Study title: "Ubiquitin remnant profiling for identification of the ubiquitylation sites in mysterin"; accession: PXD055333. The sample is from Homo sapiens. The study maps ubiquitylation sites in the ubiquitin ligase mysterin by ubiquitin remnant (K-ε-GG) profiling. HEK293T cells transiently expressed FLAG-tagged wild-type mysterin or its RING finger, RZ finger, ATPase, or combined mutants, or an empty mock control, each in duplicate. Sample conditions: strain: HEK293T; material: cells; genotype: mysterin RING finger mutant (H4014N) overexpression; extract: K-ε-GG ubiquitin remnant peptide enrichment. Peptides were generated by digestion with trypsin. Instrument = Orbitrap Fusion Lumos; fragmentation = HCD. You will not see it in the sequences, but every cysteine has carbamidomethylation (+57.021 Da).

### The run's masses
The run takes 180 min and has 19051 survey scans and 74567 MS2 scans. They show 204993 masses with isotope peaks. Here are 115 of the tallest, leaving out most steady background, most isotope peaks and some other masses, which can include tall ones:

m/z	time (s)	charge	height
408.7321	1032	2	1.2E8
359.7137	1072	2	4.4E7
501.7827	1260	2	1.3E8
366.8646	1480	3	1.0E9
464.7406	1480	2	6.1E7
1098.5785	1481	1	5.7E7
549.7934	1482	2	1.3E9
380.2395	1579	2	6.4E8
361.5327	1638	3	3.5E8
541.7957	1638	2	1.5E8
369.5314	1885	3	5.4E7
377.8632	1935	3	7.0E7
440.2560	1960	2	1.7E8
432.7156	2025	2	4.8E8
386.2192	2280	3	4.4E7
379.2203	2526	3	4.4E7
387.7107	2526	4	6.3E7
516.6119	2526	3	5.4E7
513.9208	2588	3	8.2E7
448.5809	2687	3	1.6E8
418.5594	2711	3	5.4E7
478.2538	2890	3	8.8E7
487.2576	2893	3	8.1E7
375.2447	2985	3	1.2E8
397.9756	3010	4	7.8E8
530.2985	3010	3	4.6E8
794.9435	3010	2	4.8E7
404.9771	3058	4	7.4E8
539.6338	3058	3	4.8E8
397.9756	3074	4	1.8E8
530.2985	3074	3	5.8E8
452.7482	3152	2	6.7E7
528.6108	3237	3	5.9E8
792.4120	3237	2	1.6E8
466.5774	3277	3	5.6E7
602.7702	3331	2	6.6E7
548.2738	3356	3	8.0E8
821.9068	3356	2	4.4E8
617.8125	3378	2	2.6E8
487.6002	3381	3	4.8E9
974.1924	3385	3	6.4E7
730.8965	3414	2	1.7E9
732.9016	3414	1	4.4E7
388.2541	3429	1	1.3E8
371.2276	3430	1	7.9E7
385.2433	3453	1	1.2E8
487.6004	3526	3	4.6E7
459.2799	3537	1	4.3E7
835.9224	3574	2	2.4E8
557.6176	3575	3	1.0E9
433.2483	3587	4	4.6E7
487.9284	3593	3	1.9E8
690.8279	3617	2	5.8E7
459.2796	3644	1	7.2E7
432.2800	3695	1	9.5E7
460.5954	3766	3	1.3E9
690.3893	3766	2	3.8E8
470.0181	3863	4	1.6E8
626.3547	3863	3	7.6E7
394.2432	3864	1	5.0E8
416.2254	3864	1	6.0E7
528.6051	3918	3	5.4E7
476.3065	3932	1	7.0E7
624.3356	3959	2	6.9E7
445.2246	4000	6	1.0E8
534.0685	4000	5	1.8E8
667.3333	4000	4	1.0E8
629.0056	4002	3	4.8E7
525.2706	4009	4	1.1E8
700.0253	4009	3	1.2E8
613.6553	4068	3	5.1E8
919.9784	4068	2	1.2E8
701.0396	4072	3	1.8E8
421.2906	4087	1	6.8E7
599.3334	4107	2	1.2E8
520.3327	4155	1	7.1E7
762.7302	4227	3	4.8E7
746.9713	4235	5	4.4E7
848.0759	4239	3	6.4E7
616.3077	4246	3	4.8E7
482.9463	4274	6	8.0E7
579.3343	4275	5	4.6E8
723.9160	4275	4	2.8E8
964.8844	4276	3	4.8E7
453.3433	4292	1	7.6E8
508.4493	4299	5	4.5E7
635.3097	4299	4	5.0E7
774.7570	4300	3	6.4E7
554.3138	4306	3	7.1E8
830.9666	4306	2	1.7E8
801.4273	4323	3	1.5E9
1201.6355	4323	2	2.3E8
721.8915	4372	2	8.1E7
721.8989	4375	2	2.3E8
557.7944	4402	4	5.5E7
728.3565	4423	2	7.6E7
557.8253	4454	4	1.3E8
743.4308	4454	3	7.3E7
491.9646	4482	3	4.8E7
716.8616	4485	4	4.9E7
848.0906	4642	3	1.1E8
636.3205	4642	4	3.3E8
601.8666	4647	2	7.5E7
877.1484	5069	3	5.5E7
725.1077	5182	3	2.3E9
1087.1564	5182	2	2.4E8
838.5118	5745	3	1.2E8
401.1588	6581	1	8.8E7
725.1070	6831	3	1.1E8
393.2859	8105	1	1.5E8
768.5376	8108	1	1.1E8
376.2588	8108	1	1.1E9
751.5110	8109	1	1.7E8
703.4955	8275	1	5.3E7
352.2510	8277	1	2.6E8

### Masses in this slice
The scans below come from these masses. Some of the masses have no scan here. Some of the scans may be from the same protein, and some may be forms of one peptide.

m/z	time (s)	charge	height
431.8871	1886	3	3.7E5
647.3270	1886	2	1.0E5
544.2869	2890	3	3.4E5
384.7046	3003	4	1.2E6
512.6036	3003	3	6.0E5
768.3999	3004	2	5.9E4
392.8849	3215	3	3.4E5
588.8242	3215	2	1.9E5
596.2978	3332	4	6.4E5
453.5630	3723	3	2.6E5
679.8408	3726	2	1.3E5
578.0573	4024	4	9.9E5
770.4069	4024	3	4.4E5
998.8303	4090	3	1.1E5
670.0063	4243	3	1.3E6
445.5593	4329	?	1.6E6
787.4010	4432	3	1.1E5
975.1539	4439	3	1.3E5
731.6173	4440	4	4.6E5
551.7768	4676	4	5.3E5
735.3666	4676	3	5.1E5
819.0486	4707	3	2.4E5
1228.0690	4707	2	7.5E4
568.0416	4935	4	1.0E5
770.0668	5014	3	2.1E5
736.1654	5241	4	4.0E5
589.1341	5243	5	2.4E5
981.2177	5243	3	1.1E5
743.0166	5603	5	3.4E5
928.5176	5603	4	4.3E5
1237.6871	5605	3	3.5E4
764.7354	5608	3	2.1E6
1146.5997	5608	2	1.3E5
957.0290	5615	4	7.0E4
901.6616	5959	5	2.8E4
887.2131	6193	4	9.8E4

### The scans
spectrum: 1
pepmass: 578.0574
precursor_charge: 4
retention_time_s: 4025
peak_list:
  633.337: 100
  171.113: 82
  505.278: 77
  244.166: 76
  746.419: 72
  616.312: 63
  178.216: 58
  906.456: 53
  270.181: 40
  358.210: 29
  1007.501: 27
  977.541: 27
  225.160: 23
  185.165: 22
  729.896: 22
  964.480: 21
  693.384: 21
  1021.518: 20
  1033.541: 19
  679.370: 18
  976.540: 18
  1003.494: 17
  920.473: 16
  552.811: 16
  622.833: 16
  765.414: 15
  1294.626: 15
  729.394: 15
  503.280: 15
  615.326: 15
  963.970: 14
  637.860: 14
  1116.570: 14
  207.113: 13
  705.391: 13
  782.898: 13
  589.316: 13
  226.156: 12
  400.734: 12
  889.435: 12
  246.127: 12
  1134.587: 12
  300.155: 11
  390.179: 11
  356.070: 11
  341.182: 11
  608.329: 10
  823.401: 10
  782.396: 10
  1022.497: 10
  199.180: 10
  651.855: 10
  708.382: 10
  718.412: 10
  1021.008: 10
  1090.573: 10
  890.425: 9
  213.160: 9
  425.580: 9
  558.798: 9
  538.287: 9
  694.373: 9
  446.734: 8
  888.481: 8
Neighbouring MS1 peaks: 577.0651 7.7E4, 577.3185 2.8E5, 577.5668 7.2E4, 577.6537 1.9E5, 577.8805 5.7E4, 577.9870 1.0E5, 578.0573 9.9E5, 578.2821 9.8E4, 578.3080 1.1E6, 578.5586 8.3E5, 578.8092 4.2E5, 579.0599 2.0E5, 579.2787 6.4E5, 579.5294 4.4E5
Shortlist:
#1 VAVLDGK(gg)HTGPITCLQFNPK - 0.99
Source protein: WD repeat-containing protein 82 (WDR82, Q6UXN9)
Marked peaks: 244.166 (y2); 358.210 (y3); 505.278 (y4); 633.337 (y5); 746.419 (y6); 906.456 (y7); 1007.501 (y8); 963.970 (y16(2+)); 171.113 (b2); 270.181 (b3); 651.855 (b12(2+)); 782.396 (b14(2+)); 1033.541 (b18(2+)); 226.156 (y2-H2O); 341.182 (y3-NH3); 616.312 (y5-NH3); 729.394 (y6-NH3); 889.435 (y7-NH3); 538.287 (b10-NH3(2+)); 693.384 (b13-H2O(2+)); 185.165 (int. VL-CO); 213.160 (int. VL); 390.179 (int. QFN); 782.898 (b14(2+) M+1)

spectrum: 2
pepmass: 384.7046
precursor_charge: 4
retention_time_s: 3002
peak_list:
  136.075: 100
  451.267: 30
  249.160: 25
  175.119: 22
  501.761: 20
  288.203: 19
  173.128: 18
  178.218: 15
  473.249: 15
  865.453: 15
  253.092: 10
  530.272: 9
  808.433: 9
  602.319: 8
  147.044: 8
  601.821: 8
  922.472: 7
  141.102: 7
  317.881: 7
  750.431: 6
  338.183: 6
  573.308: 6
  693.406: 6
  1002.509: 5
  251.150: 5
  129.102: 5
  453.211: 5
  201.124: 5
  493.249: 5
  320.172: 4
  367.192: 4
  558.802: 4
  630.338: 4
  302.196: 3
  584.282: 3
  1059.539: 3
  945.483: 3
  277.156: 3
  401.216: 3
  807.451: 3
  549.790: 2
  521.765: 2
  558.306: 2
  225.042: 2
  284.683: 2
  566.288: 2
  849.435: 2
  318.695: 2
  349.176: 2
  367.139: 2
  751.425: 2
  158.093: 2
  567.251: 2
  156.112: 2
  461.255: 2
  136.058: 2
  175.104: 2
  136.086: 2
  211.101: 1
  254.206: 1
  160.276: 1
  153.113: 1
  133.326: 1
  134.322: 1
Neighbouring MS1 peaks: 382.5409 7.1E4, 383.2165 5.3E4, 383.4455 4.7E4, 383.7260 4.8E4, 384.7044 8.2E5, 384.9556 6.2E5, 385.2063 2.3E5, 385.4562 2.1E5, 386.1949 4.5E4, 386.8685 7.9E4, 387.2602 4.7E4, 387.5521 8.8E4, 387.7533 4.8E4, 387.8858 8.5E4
Shortlist:
#1 YLSLHDNK(gg)YIR - 0.99
Source protein: WD repeat-containing protein 82 (WDR82, Q6UXN9)
Marked peaks: 175.119 (y1); 288.203 (y2); 451.267 (y3); 693.406 (y4); 807.451 (y5); 922.472 (y6); 1059.539 (y7); 530.272 (y7(2+)); 630.338 (y9(2+)); 277.156 (b2); 158.093 (y1-NH3); 521.765 (y7-NH3(2+)); 249.160 (a2); 173.128 (int. LS-CO); 201.124 (int. LS); 251.150 (int. LH); 253.092 (int. HD); 320.172 (int. SLH-H2O); 338.183 (int. SLH); 367.139 (int. HDN); 453.211 (int. SLHD); 136.075 (imm Y)

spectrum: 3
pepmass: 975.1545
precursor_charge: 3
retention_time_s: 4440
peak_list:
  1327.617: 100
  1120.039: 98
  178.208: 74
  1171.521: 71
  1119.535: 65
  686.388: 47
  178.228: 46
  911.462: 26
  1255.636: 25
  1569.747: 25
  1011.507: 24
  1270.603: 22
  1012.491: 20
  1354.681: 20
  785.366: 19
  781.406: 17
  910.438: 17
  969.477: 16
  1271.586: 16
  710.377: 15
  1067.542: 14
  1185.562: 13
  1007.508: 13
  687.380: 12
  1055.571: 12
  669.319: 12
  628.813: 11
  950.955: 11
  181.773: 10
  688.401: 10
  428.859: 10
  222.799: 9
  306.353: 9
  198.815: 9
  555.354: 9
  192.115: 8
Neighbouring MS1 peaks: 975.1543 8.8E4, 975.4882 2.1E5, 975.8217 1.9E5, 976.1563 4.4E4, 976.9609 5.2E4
Shortlist:
#1 KIAELMPGASGAEVK(gg)GVCTEAGMYALR - 0.90
Source protein: 26S proteasome regulatory subunit 8 (PSMC5, P62195)
Marked peaks: 710.377 (y6); 781.406 (y7); 910.438 (y8); 1011.507 (y9); 1171.521 (y10); 1270.603 (y11); 1327.617 (y12); 1569.747 (y13); 785.366 (y13(2+)); 1119.535 (y21(2+)); 555.354 (b5); 686.388 (b6); 1055.571 (b11); 1255.636 (b13); 1354.681 (b14); 1007.508 (b19(2+)); 969.477 (precursor-NH3(3+)); 1120.039 (y21(2+) M+1)

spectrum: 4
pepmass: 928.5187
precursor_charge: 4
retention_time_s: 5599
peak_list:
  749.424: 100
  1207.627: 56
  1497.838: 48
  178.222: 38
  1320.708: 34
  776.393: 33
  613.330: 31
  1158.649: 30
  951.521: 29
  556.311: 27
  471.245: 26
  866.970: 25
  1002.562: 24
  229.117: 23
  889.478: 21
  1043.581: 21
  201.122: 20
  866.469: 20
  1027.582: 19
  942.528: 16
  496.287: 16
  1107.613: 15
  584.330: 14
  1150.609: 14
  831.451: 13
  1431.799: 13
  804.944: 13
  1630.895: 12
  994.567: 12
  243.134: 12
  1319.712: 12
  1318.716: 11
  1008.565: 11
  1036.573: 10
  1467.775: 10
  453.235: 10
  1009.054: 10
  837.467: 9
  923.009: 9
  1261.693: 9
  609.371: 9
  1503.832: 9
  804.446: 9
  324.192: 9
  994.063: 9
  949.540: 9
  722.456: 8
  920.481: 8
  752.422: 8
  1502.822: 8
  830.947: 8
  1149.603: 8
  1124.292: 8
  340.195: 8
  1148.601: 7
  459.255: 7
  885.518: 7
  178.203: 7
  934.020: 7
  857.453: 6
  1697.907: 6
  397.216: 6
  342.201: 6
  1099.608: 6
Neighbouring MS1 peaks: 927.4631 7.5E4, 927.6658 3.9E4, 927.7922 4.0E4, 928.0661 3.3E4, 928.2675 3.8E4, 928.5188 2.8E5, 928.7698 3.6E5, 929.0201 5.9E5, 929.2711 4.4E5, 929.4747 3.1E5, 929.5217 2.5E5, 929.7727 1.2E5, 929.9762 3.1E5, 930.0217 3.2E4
Shortlist:
#1 EVIELPVKHPELFEALGIAQPK(gg)GVLLYGPPGTGK - 0.99
Source protein: 26S proteasome regulatory subunit 8 (PSMC5, P62195)
Marked peaks: 459.255 (y5); 556.311 (y6); 613.330 (y7); 776.393 (y8); 889.478 (y9); 1002.562 (y10); 1158.649 (y12); 1497.838 (y14); 749.424 (y14(2+)); 934.020 (y18(2+)); 229.117 (b2); 342.201 (b3); 471.245 (b4); 584.330 (b5); 830.947 (b14(2+)); 866.469 (b15(2+)); 923.009 (b16(2+)); 951.521 (b17(2+)); 1043.581 (b19(2+)); 1107.613 (b20(2+)); 804.446 (y15-H2O(2+)); 804.944 (y15-NH3(2+)); 324.192 (b3-H2O); 453.235 (b4-H2O); 1027.582 (b9-H2O); 201.122 (a2); 243.134 (int. IE); 340.195 (int. PK(gg)); 397.216 (int. PK(gg)G); 496.287 (int. PK(gg)GV); 609.371 (int. PK(gg)GVL); 722.456 (int. PK(gg)GVLL); 831.451 (b14(2+) M+1); 866.970 (b15(2+) M+1)

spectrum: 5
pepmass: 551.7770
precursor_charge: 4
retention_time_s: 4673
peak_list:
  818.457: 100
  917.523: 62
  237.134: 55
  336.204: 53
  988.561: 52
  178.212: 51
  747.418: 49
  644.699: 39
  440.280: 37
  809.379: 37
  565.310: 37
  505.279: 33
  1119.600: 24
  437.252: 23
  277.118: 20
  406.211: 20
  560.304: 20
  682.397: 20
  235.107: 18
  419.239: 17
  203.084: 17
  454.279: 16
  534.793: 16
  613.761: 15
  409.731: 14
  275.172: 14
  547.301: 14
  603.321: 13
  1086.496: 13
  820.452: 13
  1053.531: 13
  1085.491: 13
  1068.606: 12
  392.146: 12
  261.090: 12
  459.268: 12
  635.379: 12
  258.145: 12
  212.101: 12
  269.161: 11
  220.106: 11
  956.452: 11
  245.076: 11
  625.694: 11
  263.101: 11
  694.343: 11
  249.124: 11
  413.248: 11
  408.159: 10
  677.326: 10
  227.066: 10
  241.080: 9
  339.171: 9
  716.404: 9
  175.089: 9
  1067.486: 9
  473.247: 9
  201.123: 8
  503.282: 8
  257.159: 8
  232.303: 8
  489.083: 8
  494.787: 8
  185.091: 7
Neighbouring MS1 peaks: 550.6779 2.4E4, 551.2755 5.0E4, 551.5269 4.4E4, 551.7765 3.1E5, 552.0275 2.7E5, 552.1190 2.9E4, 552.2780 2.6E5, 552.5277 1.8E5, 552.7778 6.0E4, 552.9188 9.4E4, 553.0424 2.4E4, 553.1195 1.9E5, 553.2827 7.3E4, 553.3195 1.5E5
Shortlist:
#1 VHVTQEDFEMAVAK(gg)VMQK - 0.99
Source protein: 26S proteasome regulatory subunit 8 (PSMC5, P62195)
Marked peaks: 275.172 (y2); 406.211 (y3); 505.279 (y4); 747.418 (y5); 818.457 (y6); 409.731 (y6(2+)); 917.523 (y7); 459.268 (y7(2+)); 988.561 (y8); 494.787 (y8(2+)); 1119.600 (y9); 560.304 (y9(2+)); 237.134 (b2); 336.204 (b3); 437.252 (b4); 565.310 (b5); 809.379 (b7); 956.452 (b8); 1085.491 (b9); 257.159 (y2-H2O); 258.145 (y2-NH3); 419.239 (b4-H2O); 547.301 (b5-H2O); 677.326 (b6-NH3); 1067.486 (b9-H2O); 175.089 (int. MA-CO); 201.123 (int. VT); 203.084 (int. MA); 227.066 (int. ED-H2O); 235.107 (int. DF-CO); 245.076 (int. ED); 249.124 (int. FE-CO); 261.090 (int. EM); 263.101 (int. DF); 277.118 (int. FE); 392.146 (int. EDF); 408.159 (int. FEM); 413.248 (int. VAK(gg)); 1086.496 (b9 M+1)

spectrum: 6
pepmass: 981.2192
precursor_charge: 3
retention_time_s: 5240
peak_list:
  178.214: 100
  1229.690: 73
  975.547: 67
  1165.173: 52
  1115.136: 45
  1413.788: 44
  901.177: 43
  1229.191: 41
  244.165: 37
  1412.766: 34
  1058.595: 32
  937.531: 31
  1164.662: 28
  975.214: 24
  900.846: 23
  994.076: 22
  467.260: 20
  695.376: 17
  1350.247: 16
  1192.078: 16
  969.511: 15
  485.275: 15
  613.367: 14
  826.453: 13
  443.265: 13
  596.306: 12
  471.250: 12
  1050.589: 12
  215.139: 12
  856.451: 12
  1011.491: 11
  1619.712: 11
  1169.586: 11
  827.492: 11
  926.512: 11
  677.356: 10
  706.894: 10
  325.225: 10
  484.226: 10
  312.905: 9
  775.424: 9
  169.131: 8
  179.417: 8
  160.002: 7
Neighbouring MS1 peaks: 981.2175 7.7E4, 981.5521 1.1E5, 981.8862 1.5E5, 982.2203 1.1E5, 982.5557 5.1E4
Shortlist:
#1 EIK(gg)EVIELPVKHPELFEALGIAQPK - 0.99
Source protein: 26S proteasome regulatory subunit 8 (PSMC5, P62195)
Marked peaks: 244.165 (y2); 443.265 (y4); 613.367 (y6); 926.512 (y9); 1412.766 (y13); 706.894 (y13(2+)); 775.424 (y14(2+)); 937.531 (y17(2+)); 994.076 (y18(2+)); 1058.595 (y19(2+)); 1115.136 (y20(2+)); 1164.662 (y21(2+)); 1229.191 (y22(2+)); 1350.247 (y23(2+)); 485.275 (b3); 826.453 (b6); 467.260 (b3-H2O); 596.306 (b4-H2O); 695.376 (b5-H2O); 1050.589 (b8-H2O); 215.139 (a2); 975.214 (precursor-H2O(3+)); 975.547 (precursor-NH3(3+)); 325.225 (int. PVK); 1165.173 (y21(2+) M+1); 1229.690 (y22(2+) M+1)

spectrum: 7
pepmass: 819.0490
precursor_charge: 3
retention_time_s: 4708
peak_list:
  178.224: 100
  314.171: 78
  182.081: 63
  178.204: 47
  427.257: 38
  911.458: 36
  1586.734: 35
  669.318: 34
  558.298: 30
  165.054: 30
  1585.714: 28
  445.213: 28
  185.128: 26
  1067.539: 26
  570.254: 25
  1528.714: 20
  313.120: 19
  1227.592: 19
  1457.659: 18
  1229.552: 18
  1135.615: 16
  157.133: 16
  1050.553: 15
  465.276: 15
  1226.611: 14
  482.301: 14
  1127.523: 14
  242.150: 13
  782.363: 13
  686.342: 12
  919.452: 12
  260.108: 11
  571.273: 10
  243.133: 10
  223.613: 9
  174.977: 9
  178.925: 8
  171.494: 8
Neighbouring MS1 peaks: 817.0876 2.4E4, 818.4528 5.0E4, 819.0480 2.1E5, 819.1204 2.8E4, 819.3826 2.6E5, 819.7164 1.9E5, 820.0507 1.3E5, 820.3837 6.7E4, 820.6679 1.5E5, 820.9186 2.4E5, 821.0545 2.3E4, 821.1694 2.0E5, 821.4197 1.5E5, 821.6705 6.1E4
Shortlist:
#1 IAELMPGASGAEVK(gg)GVCTEAGMY - 0.90
Source protein: 26S proteasome regulatory subunit 8 (PSMC5, P62195)
Marked peaks: 182.081 (y1); 313.120 (y2); 1229.552 (y10); 1457.659 (y12); 1585.714 (y14); 185.128 (b2); 314.171 (b3); 427.257 (b4); 558.298 (b5); 1127.523 (b12); 1226.611 (b13); 157.133 (a2); 260.108 (int. AGM); 445.213 (int. AELM)

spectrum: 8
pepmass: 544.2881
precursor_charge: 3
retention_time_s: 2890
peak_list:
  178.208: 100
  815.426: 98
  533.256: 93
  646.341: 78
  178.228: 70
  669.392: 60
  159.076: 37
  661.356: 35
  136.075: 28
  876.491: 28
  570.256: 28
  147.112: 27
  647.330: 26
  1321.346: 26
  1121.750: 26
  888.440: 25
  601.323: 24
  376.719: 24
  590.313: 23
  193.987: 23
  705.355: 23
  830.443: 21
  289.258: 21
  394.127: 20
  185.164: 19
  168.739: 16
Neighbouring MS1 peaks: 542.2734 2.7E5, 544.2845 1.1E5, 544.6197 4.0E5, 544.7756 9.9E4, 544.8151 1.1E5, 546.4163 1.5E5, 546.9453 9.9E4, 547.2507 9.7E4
Shortlist:
#1 K(gg)IAELM(ox)PGASGAEVK - 0.90
Source protein: 26S proteasome regulatory subunit 8 (PSMC5, P62195)
Marked peaks: 147.112 (y1); 590.313 (y6); 661.356 (y7); 815.426 (y9); 669.392 (b5)

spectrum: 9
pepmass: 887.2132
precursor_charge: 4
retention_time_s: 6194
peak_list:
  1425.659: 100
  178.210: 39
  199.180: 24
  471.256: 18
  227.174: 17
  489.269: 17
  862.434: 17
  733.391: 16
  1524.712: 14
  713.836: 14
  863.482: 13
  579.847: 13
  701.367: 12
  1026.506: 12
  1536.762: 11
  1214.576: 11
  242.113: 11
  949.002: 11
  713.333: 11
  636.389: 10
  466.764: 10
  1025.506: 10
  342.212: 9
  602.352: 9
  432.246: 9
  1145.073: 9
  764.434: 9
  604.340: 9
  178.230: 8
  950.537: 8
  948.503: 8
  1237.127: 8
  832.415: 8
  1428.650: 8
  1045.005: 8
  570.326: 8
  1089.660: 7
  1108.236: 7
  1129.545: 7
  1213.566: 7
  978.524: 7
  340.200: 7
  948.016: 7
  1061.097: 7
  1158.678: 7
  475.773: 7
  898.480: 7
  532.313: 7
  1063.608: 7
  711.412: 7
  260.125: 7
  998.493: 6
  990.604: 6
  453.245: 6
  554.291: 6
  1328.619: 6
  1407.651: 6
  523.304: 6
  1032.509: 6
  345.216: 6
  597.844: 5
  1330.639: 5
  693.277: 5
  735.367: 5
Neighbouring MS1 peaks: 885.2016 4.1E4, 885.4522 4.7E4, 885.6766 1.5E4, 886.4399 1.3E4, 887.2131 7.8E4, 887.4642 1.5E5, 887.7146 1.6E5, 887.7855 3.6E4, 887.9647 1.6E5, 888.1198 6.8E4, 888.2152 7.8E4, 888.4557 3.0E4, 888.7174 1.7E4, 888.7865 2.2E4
Shortlist:
#1 ILPNKVDPLVSLMMVEK(gg)VPDSTYEMIGGLDK - 0.85
#2 another sequence or form - 0.15
Source protein: 26S proteasome regulatory subunit 8 (PSMC5, P62195)
Marked peaks: 432.246 (y4); 489.269 (y5); 602.352 (y6); 733.391 (y7); 862.434 (y8); 1025.506 (y9); 1213.566 (y11); 1328.619 (y12); 1425.659 (y13); 713.333 (y13(2+)); 1524.712 (y14); 227.174 (b2); 990.604 (b9); 1089.660 (b10); 1061.097 (b18(2+)); 471.256 (y5-H2O); 1407.651 (y13-H2O); 1158.678 (b11-H2O); 579.847 (b11-H2O(2+)); 636.389 (b12-H2O(2+)); 199.180 (a2); 340.200 (int. PNK); 342.212 (int. K(gg)V); 554.291 (int. K(gg)VPD); 570.326 (int. VEK(gg)V); 693.277 (int. PDSTYE); 713.836 (y13(2+) M+1); 1026.506 (y9 M+1)

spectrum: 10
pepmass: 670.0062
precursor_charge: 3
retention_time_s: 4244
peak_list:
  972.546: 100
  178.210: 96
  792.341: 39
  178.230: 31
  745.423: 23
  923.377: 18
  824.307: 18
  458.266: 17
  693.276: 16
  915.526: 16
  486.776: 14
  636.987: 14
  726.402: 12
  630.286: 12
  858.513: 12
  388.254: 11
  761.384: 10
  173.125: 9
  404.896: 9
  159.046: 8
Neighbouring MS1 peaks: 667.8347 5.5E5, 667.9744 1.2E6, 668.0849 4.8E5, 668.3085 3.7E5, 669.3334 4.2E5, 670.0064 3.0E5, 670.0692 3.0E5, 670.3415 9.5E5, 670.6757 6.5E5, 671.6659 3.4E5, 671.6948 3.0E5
Shortlist:
#1 VPDSTYEMIGGLDK(gg)QIK - 0.85
#2 another sequence or form - 0.15
Source protein: 26S proteasome regulatory subunit 8 (PSMC5, P62195)
Marked peaks: 388.254 (y3); 745.423 (y5); 858.513 (y6); 915.526 (y7); 458.266 (y7(2+)); 972.546 (y8); 486.776 (y8(2+)); 636.987 (y16(3+)); 792.341 (b7); 923.377 (b8); 693.276 (int. PDSTYE)

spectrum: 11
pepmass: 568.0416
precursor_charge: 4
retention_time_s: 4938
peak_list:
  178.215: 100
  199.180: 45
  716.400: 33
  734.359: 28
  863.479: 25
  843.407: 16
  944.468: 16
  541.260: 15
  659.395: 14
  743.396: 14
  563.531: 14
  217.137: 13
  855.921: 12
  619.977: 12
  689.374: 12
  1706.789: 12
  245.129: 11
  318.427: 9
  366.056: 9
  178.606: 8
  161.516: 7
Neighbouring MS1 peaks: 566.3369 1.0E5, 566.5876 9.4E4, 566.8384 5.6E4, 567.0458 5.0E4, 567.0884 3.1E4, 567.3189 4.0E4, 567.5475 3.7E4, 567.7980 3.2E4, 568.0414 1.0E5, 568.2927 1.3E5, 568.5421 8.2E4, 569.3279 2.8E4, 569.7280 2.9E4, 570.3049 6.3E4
Shortlist:
#1 LIDAFK(gg)GVVMHTFGGYANSK - 0.60
#2 another sequence or form - 0.40
Source protein: WD repeat-containing protein 82 (WDR82, Q6UXN9), if the peptide is right
Marked peaks: 843.407 (y8); 541.260 (y10(2+)); 734.359 (y14(2+)); 199.180 (a2); 563.531 (precursor-H2O(4+))

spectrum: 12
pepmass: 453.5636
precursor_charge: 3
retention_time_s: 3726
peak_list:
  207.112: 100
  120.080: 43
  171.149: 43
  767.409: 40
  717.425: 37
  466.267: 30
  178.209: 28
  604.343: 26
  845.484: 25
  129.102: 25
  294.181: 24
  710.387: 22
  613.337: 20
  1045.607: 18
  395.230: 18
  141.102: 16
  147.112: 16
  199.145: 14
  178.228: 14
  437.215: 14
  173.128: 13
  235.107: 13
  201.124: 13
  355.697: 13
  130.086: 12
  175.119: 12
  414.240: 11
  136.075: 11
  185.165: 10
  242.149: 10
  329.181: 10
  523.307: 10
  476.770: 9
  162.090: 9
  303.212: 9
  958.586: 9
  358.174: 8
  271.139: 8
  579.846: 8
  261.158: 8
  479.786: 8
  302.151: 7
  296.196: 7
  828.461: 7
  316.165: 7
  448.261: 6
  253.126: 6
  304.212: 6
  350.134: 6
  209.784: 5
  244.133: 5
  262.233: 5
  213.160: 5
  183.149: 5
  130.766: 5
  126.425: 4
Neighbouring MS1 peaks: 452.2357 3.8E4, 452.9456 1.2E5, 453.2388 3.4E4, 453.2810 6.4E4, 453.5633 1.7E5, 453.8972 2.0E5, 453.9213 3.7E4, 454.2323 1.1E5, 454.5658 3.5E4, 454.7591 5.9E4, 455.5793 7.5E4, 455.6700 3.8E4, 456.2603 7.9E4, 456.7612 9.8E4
Shortlist:
#1 SFDK(gg)GPFATFK - 0.99
Source protein: WD repeat-containing protein 82 (WDR82, Q6UXN9)
Marked peaks: 147.112 (y1); 294.181 (y2); 395.230 (y3); 466.267 (y4); 613.337 (y5); 710.387 (y6); 355.697 (y6(2+)); 767.409 (y7); 235.107 (b2); 350.134 (b3); 129.102 (y1-H2O); 130.086 (y1-NH3); 448.261 (y4-H2O); 207.112 (a2); 302.151 (int. GPF); 316.165 (int. PFA); 358.174 (int. DK(gg)); 120.080 (imm F)
Likely interfering peptide: VVISLQLTAEKR [z=3] - 175.119 (y1); 199.145 (b2); 303.212 (y2); 604.343 (y5); 717.425 (y6); 845.484 (y7); 1045.607 (y9)

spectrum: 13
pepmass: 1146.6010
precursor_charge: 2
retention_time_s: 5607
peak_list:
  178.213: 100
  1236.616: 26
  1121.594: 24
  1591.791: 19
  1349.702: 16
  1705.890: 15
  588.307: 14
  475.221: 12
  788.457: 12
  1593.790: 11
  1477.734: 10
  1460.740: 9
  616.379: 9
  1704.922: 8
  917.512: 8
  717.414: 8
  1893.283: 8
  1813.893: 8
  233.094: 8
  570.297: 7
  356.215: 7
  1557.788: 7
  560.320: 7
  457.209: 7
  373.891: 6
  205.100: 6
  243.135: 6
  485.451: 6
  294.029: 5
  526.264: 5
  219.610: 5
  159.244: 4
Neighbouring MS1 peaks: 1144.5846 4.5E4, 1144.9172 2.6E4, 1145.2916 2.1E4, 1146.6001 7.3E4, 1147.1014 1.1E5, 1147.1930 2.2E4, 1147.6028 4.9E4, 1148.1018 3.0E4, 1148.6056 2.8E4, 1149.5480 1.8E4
Shortlist:
#1 TMLELLNQLDGFEATK(gg)NIK - 0.99
Source protein: 26S proteasome regulatory subunit 8 (PSMC5, P62195)
Marked peaks: 616.379 (y4); 717.414 (y5); 788.457 (y6); 917.512 (y7); 1121.594 (y9); 1236.616 (y10); 1349.702 (y11); 1591.791 (y13); 1704.922 (y14); 233.094 (b2); 475.221 (b4); 588.307 (b5); 1460.740 (y12-NH3); 457.209 (b4-H2O); 570.297 (b5-H2O); 1557.788 (b14-H2O); 205.100 (a2); 243.135 (int. LE); 356.215 (int. LEL)

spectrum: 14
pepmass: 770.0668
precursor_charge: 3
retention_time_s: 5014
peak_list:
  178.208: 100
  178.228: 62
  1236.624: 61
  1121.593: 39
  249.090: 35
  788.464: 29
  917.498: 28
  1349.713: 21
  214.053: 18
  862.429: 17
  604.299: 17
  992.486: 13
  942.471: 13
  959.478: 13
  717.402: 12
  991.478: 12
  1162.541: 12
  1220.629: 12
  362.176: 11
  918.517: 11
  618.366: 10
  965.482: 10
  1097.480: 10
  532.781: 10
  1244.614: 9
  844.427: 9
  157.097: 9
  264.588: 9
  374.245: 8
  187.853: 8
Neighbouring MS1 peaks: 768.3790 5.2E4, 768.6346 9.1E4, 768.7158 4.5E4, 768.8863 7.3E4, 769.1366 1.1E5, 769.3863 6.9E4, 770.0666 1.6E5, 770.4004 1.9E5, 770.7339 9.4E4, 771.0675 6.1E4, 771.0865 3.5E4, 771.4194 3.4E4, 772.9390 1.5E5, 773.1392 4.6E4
Relative to scan 13, this peptide measures about 15.99 Da heavier. Shared peaks include that scan's y6, y7, y9, y10 and y11. Moved by the same mass: that scan's b2 to 249.090, b5 to 604.299.
Shortlist:
#1 TM(ox)LELLNQLDGFEATK(gg)NIK - 0.98
Source protein: 26S proteasome regulatory subunit 8 (PSMC5, P62195)
Marked peaks: 374.245 (y3); 788.464 (y6); 917.498 (y7); 532.781 (y8(2+)); 1121.593 (y9); 1236.624 (y10); 1349.713 (y11); 249.090 (b2); 362.176 (b3); 604.299 (b5); 959.478 (b8); 1244.614 (b11); 844.427 (y14-NH3(2+)); 965.482 (y16-NH3(2+)); 942.471 (b8-NH3)

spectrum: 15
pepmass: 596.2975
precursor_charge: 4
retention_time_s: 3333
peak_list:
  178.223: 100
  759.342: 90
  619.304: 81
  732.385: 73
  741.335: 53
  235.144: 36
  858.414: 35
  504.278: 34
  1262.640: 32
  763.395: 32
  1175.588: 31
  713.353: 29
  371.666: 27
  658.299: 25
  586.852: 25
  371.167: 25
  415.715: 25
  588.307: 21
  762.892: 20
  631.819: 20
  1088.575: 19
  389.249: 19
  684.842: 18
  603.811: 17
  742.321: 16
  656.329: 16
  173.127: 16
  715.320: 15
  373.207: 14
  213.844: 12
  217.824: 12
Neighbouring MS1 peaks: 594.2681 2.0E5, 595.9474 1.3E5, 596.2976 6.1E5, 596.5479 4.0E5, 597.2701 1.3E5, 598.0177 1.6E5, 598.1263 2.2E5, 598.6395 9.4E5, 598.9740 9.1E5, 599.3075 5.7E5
Shortlist:
#1 YTHAANTVVYSSNK(gg)IDDTIR - 0.99
Source protein: WD repeat-containing protein 82 (WDR82, Q6UXN9)
Marked peaks: 389.249 (y3); 504.278 (y4); 619.304 (y5); 732.385 (y6); 1088.575 (y8); 1175.588 (y9); 588.307 (y9(2+)); 1262.640 (y10); 631.819 (y10(2+)); 713.353 (y11(2+)); 762.892 (y12(2+)); 658.299 (b6); 759.342 (b7); 858.414 (b8); 741.335 (b7-H2O); 742.321 (b7-NH3); 371.167 (b7-H2O(2+)); 371.666 (b7-NH3(2+)); 763.395 (y12(2+) M+1)

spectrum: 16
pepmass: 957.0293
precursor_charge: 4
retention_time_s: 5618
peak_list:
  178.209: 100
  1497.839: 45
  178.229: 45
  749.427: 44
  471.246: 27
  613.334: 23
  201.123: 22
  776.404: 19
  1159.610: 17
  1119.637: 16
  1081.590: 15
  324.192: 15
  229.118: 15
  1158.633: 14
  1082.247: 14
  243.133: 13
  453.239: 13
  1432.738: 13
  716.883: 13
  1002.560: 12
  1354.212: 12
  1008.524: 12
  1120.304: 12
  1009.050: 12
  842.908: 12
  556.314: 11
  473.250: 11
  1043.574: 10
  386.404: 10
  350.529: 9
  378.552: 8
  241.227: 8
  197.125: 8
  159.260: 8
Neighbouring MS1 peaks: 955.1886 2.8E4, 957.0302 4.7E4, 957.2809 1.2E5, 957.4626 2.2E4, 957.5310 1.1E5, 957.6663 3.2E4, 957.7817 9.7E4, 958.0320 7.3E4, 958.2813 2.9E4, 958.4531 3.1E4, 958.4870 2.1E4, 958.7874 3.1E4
Shortlist:
#1 EVIELPVK(gg)HPELFEALGIAQPK(gg)GVLLYGPPGTGK - 0.30
#2 another sequence or form - 0.70
Source protein: 26S proteasome regulatory subunit 8 (PSMC5, P62195), if the peptide is right
Marked peaks: 556.314 (y6); 613.334 (y7); 776.404 (y8); 1002.560 (y10); 1158.633 (y12); 1497.839 (y14); 749.427 (y14(2+)); 229.118 (b2); 471.246 (b4); 1008.524 (b17(2+)); 1081.590 (y21-H2O(2+)); 324.192 (b3-H2O); 453.239 (b4-H2O); 1354.212 (b23-NH3(2+)); 201.123 (a2); 243.133 (int. IE)

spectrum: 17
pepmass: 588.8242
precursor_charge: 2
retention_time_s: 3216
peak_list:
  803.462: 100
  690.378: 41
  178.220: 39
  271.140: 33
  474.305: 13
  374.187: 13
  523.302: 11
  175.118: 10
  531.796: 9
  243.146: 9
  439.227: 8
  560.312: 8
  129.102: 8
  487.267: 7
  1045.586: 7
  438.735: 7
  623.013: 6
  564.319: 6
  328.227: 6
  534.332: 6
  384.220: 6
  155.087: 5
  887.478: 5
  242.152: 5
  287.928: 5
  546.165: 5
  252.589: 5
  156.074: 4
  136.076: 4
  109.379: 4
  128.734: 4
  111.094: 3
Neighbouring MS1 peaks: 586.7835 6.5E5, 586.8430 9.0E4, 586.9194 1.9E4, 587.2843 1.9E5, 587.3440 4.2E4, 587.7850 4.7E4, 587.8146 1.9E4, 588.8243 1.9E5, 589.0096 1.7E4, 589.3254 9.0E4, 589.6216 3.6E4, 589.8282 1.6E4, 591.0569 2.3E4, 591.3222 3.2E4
Shortlist:
#1 MK(gg)LTDSVLR - 0.99
Source protein: WD repeat-containing protein 82 (WDR82, Q6UXN9)
Marked peaks: 175.118 (y1); 474.305 (y4); 690.378 (y6); 803.462 (y7); 1045.586 (y8); 523.302 (y8(2+)); 374.187 (b2); 487.267 (b3)

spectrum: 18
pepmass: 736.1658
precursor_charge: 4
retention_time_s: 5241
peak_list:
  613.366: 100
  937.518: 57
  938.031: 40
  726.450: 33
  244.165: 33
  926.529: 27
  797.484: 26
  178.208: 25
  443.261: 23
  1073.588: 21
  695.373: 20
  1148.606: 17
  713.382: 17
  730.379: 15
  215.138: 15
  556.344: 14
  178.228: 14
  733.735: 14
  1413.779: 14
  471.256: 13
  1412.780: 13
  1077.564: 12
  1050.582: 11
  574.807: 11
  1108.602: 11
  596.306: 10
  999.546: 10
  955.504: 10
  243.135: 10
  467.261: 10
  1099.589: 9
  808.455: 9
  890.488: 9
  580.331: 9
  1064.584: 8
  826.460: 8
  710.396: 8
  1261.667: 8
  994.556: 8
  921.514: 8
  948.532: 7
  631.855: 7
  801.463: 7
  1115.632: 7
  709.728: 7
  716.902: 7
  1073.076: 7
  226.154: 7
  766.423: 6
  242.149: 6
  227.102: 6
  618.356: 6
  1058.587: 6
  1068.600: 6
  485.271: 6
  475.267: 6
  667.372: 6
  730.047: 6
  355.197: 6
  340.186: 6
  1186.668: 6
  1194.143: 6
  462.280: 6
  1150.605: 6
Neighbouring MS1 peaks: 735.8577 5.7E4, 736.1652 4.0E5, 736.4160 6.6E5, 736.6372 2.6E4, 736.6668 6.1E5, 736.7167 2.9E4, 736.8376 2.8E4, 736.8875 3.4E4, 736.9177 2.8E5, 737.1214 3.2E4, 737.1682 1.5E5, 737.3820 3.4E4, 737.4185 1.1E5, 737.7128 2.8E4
Same neutral mass as scan 6, at another charge and at about the same time. Recurring here: scan 6's b6, y2, y4, y6, y9, y13, y17(2+) and y19(2+).
Shortlist:
#1 EIK(gg)EVIELPVKHPELFEALGIAQPK - 0.99
Source protein: 26S proteasome regulatory subunit 8 (PSMC5, P62195)
Marked peaks: 244.165 (y2); 443.261 (y4); 556.344 (y5); 613.366 (y6); 726.450 (y7); 797.484 (y8); 926.529 (y9); 1073.588 (y10); 1186.668 (y11); 1412.780 (y13); 937.518 (y17(2+)); 1058.587 (y19(2+)); 243.135 (b2); 485.271 (b3); 713.382 (b5); 826.460 (b6); 955.504 (b7); 1068.600 (b8); 1073.076 (b17(2+)); 1108.602 (b18(2+)); 226.154 (y2-H2O); 355.197 (y3-NH3); 766.423 (y14-H2O(2+)); 467.261 (b3-H2O); 596.306 (b4-H2O); 695.373 (b5-H2O); 808.455 (b6-H2O); 1050.582 (b8-H2O); 1148.606 (b9-NH3); 574.807 (b9-NH3(2+)); 999.546 (b16-H2O(2+)); 1064.584 (b17-NH3(2+)); 1099.589 (b18-H2O(2+)); 215.138 (a2); 227.102 (int. PE); 242.149 (int. ALG); 340.186 (int. ELP); 462.280 (int. PVKH); 471.256 (int. K(gg)EV); 1413.779 (y13 M+1)

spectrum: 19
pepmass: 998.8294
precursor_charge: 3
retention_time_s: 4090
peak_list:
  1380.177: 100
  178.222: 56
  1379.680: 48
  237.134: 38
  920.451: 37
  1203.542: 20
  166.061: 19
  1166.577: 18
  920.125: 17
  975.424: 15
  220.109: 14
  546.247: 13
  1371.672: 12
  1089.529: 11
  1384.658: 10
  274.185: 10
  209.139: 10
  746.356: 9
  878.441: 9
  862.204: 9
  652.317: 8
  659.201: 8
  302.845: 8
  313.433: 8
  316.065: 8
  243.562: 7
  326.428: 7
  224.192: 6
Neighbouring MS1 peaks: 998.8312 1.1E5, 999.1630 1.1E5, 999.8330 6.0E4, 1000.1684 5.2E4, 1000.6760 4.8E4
Shortlist:
#1 VHPEGKFVVDVDK(gg)NIDINDVTPNCR - 0.35
#2 VHPEGK(gg)FVVDVDKNIDINDVTPNCR - 0.25
#3 another sequence or form - 0.40
Localization is not certain.
Source protein: 26S proteasome regulatory subunit 8 (PSMC5, P62195), if the peptide is right
Marked peaks (first sequence): 546.247 (y4); 746.356 (y6); 975.424 (y8); 1203.542 (y10); 1379.680 (y23(2+)); 920.125 (y23(3+)); 237.134 (b2); 209.139 (a2); 920.451 (y23(3+) M+1); 1380.177 (y23(2+) M+1)

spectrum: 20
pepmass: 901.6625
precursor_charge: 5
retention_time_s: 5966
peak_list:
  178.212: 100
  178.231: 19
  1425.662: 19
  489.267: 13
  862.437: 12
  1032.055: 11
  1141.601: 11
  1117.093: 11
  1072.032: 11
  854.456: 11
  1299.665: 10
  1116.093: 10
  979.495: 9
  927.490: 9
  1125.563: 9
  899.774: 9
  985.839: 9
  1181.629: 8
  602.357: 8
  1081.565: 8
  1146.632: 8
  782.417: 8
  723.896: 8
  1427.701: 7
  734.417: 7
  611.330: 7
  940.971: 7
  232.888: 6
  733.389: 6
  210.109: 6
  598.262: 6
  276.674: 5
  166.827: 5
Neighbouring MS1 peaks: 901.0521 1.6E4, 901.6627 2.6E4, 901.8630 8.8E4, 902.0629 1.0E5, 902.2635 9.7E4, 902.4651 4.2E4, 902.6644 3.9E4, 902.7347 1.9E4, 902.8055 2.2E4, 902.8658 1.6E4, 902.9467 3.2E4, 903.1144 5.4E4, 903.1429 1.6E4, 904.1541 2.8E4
Relative to scan 9, this peptide measures about 958.45 Da heavier. Recurring here: that scan's y5, y6, y7, y8 and y13.
Shortlist:
#1 NDSYTLHK(gg)ILPNKVDPLVSLMMVEKVPDSTYEMIGGLDK - 0.75
#2 NDSYTLHKILPNK(gg)VDPLVSLMMVEKVPDSTYEMIGGLDK - 0.10
Localization is not certain.
Source protein: 26S proteasome regulatory subunit 8 (PSMC5, P62195)
Marked peaks (first sequence): 489.267 (y5); 602.357 (y6); 733.389 (y7); 862.437 (y8); 1425.662 (y13); 940.971 (y17(2+)); 1299.665 (b10); 1032.055 (b17(2+)); 1081.565 (b18(2+)); 1181.629 (b20(2+)); 1116.093 (b19-H2O(2+))

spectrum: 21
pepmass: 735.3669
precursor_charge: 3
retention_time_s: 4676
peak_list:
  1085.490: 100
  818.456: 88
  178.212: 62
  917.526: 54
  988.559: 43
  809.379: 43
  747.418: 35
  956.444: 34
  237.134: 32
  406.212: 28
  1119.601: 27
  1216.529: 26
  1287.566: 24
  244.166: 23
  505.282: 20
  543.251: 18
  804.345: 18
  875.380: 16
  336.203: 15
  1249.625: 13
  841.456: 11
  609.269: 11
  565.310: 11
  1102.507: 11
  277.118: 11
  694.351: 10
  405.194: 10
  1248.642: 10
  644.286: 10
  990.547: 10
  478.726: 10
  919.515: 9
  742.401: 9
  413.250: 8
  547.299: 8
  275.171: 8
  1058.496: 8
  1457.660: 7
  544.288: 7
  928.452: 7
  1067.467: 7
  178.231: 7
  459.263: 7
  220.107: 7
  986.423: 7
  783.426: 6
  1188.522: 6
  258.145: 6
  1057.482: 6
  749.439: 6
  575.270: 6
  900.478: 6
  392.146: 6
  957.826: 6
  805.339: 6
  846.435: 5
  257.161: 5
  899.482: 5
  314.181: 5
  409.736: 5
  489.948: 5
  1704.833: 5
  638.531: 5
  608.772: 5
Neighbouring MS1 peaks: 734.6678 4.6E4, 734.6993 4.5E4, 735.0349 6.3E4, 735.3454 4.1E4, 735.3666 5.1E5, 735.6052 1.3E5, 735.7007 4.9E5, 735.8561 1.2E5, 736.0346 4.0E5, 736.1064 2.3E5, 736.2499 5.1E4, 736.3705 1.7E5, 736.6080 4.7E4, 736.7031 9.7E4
Same neutral mass as scan 5, at another charge and at about the same time. Recurring here: scan 5's y4, y5, y6, y6(2+), y7, y7(2+), y8 and y9.
Shortlist:
#1 VHVTQEDFEMAVAK(gg)VMQK - 0.99
Source protein: 26S proteasome regulatory subunit 8 (PSMC5, P62195)
Marked peaks: 275.171 (y2); 406.212 (y3); 505.282 (y4); 747.418 (y5); 818.456 (y6); 409.736 (y6(2+)); 917.526 (y7); 459.263 (y7(2+)); 988.559 (y8); 1119.601 (y9); 1248.642 (y10); 237.134 (b2); 336.203 (b3); 565.310 (b5); 694.351 (b6); 809.379 (b7); 405.194 (b7(2+)); 956.444 (b8); 478.726 (b8(2+)); 1085.490 (b9); 543.251 (b9(2+)); 1216.529 (b10); 608.772 (b10(2+)); 1287.566 (b11); 644.286 (b11(2+)); 1457.660 (b13); 257.161 (y2-H2O); 258.145 (y2-NH3); 547.299 (b5-H2O); 928.452 (a8); 277.118 (int. FE); 314.181 (int. AK(gg)); 392.146 (int. EDF); 413.250 (int. VAK(gg)); 544.288 (int. AK(gg)VM)

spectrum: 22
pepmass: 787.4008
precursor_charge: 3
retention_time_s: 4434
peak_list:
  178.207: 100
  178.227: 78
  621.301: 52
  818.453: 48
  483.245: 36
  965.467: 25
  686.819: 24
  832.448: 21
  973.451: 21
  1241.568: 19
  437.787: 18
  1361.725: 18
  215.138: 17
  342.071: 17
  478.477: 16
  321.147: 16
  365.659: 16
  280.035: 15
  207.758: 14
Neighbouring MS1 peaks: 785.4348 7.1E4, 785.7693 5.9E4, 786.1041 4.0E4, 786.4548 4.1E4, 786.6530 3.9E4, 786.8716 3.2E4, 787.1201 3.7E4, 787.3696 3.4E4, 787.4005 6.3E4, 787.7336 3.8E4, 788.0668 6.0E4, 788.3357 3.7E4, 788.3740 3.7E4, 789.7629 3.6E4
Compared with scan 5, this peptide measures about 156.10 Da heavier. The peaks in common include that scan's y6. Shifted by that mass: that scan's b7 to 965.467 (b8 here), b9 to 1241.568 (b10 here).
Shortlist:
#1 RVHVTQEDFEMAVAK(gg)VMQK - 0.55
#2 RVHVTQEDFEMAVAKVMQK(gg) - 0.05
#3 another sequence or form - 0.40
Localization is not certain.
Source protein: 26S proteasome regulatory subunit 8 (PSMC5, P62195), if the peptide is right
Marked peaks (first sequence): 818.453 (y6); 965.467 (b8); 483.245 (b8(2+)); 1241.568 (b10); 621.301 (b10(2+)); 686.819 (b11(2+)); 832.448 (b7-H2O)

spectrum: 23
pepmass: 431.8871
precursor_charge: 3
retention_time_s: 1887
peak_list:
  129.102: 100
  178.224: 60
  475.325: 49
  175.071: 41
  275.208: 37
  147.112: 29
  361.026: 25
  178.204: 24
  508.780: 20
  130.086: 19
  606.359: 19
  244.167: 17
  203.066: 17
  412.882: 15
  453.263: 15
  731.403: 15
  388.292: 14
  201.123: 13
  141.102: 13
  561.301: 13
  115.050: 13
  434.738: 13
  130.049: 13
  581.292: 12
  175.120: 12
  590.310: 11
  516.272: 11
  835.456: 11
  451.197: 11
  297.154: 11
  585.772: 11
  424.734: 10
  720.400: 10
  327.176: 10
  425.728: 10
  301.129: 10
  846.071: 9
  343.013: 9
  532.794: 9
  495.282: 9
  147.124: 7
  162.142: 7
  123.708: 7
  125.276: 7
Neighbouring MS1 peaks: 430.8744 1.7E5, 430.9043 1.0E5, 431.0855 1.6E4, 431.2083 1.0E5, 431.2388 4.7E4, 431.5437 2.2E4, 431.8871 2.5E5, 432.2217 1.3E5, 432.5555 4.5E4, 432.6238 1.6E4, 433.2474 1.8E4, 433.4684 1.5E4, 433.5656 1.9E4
Shortlist:
#1 DSEK(gg)NMSIKK - 0.99
Source protein: 26S proteasome regulatory subunit 8 (PSMC5, P62195)
Marked peaks: 147.112 (y1); 275.208 (y2); 388.292 (y3); 475.325 (y4); 606.359 (y5); 720.400 (y6); 203.066 (b2); 129.102 (y1-H2O); 130.086 (y1-NH3); 581.292 (y9-NH3(2+)); 175.071 (a2)

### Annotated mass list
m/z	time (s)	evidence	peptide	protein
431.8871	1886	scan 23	DSEK(gg)NMSIKK	PSMC5
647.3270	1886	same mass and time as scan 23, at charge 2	DSEK(gg)NMSIKK	PSMC5
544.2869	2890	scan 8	K(gg)IAELM(ox)PGASGAEVK	PSMC5
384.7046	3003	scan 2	YLSLHDNK(gg)YIR	WDR82
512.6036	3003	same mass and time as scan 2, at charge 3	YLSLHDNK(gg)YIR	WDR82
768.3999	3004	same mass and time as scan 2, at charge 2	YLSLHDNK(gg)YIR	WDR82
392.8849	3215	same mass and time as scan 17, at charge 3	MK(gg)LTDSVLR	WDR82
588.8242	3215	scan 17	MK(gg)LTDSVLR	WDR82
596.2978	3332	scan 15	YTHAANTVVYSSNK(gg)IDDTIR	WDR82
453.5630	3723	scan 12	SFDK(gg)GPFATFK	WDR82
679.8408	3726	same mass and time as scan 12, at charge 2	SFDK(gg)GPFATFK	WDR82
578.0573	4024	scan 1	VAVLDGK(gg)HTGPITCLQFNPK	WDR82
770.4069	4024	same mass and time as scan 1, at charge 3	VAVLDGK(gg)HTGPITCLQFNPK	WDR82
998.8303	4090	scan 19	VHPEGKFVVDVDK(gg)NIDINDVTPNCR (only a guess)	PSMC5, if the peptide is right
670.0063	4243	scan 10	VPDSTYEMIGGLDK(gg)QIK	PSMC5
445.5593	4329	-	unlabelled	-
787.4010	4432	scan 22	RVHVTQEDFEMAVAK(gg)VMQK (uncertain)	PSMC5, if the peptide is right
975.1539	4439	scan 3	KIAELMPGASGAEVK(gg)GVCTEAGMYALR	PSMC5
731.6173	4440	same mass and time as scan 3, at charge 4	KIAELMPGASGAEVK(gg)GVCTEAGMYALR	PSMC5
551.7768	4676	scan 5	VHVTQEDFEMAVAK(gg)VMQK	PSMC5
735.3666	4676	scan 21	VHVTQEDFEMAVAK(gg)VMQK	PSMC5
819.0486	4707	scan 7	IAELMPGASGAEVK(gg)GVCTEAGMY	PSMC5
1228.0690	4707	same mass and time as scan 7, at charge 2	IAELMPGASGAEVK(gg)GVCTEAGMY	PSMC5
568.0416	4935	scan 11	LIDAFK(gg)GVVMHTFGGYANSK (uncertain)	WDR82, if the peptide is right
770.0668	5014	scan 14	TM(ox)LELLNQLDGFEATK(gg)NIK	PSMC5
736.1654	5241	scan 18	EIK(gg)EVIELPVKHPELFEALGIAQPK	PSMC5
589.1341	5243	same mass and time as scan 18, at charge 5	EIK(gg)EVIELPVKHPELFEALGIAQPK	PSMC5
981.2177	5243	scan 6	EIK(gg)EVIELPVKHPELFEALGIAQPK	PSMC5
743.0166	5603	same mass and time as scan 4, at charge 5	EVIELPVKHPELFEALGIAQPK(gg)GVLLYGPPGTGK	PSMC5
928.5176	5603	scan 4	EVIELPVKHPELFEALGIAQPK(gg)GVLLYGPPGTGK	PSMC5
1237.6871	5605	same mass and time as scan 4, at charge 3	EVIELPVKHPELFEALGIAQPK(gg)GVLLYGPPGTGK	PSMC5
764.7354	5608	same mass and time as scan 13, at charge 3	TMLELLNQLDGFEATK(gg)NIK	PSMC5
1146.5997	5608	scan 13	TMLELLNQLDGFEATK(gg)NIK	PSMC5
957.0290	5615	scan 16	EVIELPVK(gg)HPELFEALGIAQPK(gg)GVLLYGPPGTGK (only a guess)	PSMC5, if the peptide is right
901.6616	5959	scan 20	NDSYTLHK(gg)ILPNKVDPLVSLMMVEKVPDSTYEMIGGLDK (site uncertain)	PSMC5
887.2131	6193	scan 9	ILPNKVDPLVSLMMVEK(gg)VPDSTYEMIGGLDK	PSMC5

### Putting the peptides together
- Scans 1, 2, 12, 15 and 17: 5 peptides of WD repeat-containing protein 82 (WDR82, Q6UXN9). These scans cover residues 1-9, 71-101, 178-188 and 274-293 of its 313 residues. Scan 11 may belong here too.
- Scans 3, 4, 5, 6, 7, 8, 9, 10, 13, 14, 18, 20, 21 and 23: 11 peptides of 26S proteasome regulatory subunit 8 (PSMC5, P62195). These scans cover residues 118-196, 272-290, 346-372 and 376-403 of its 406 residues. Scans 16, 19 and 22 may belong here too.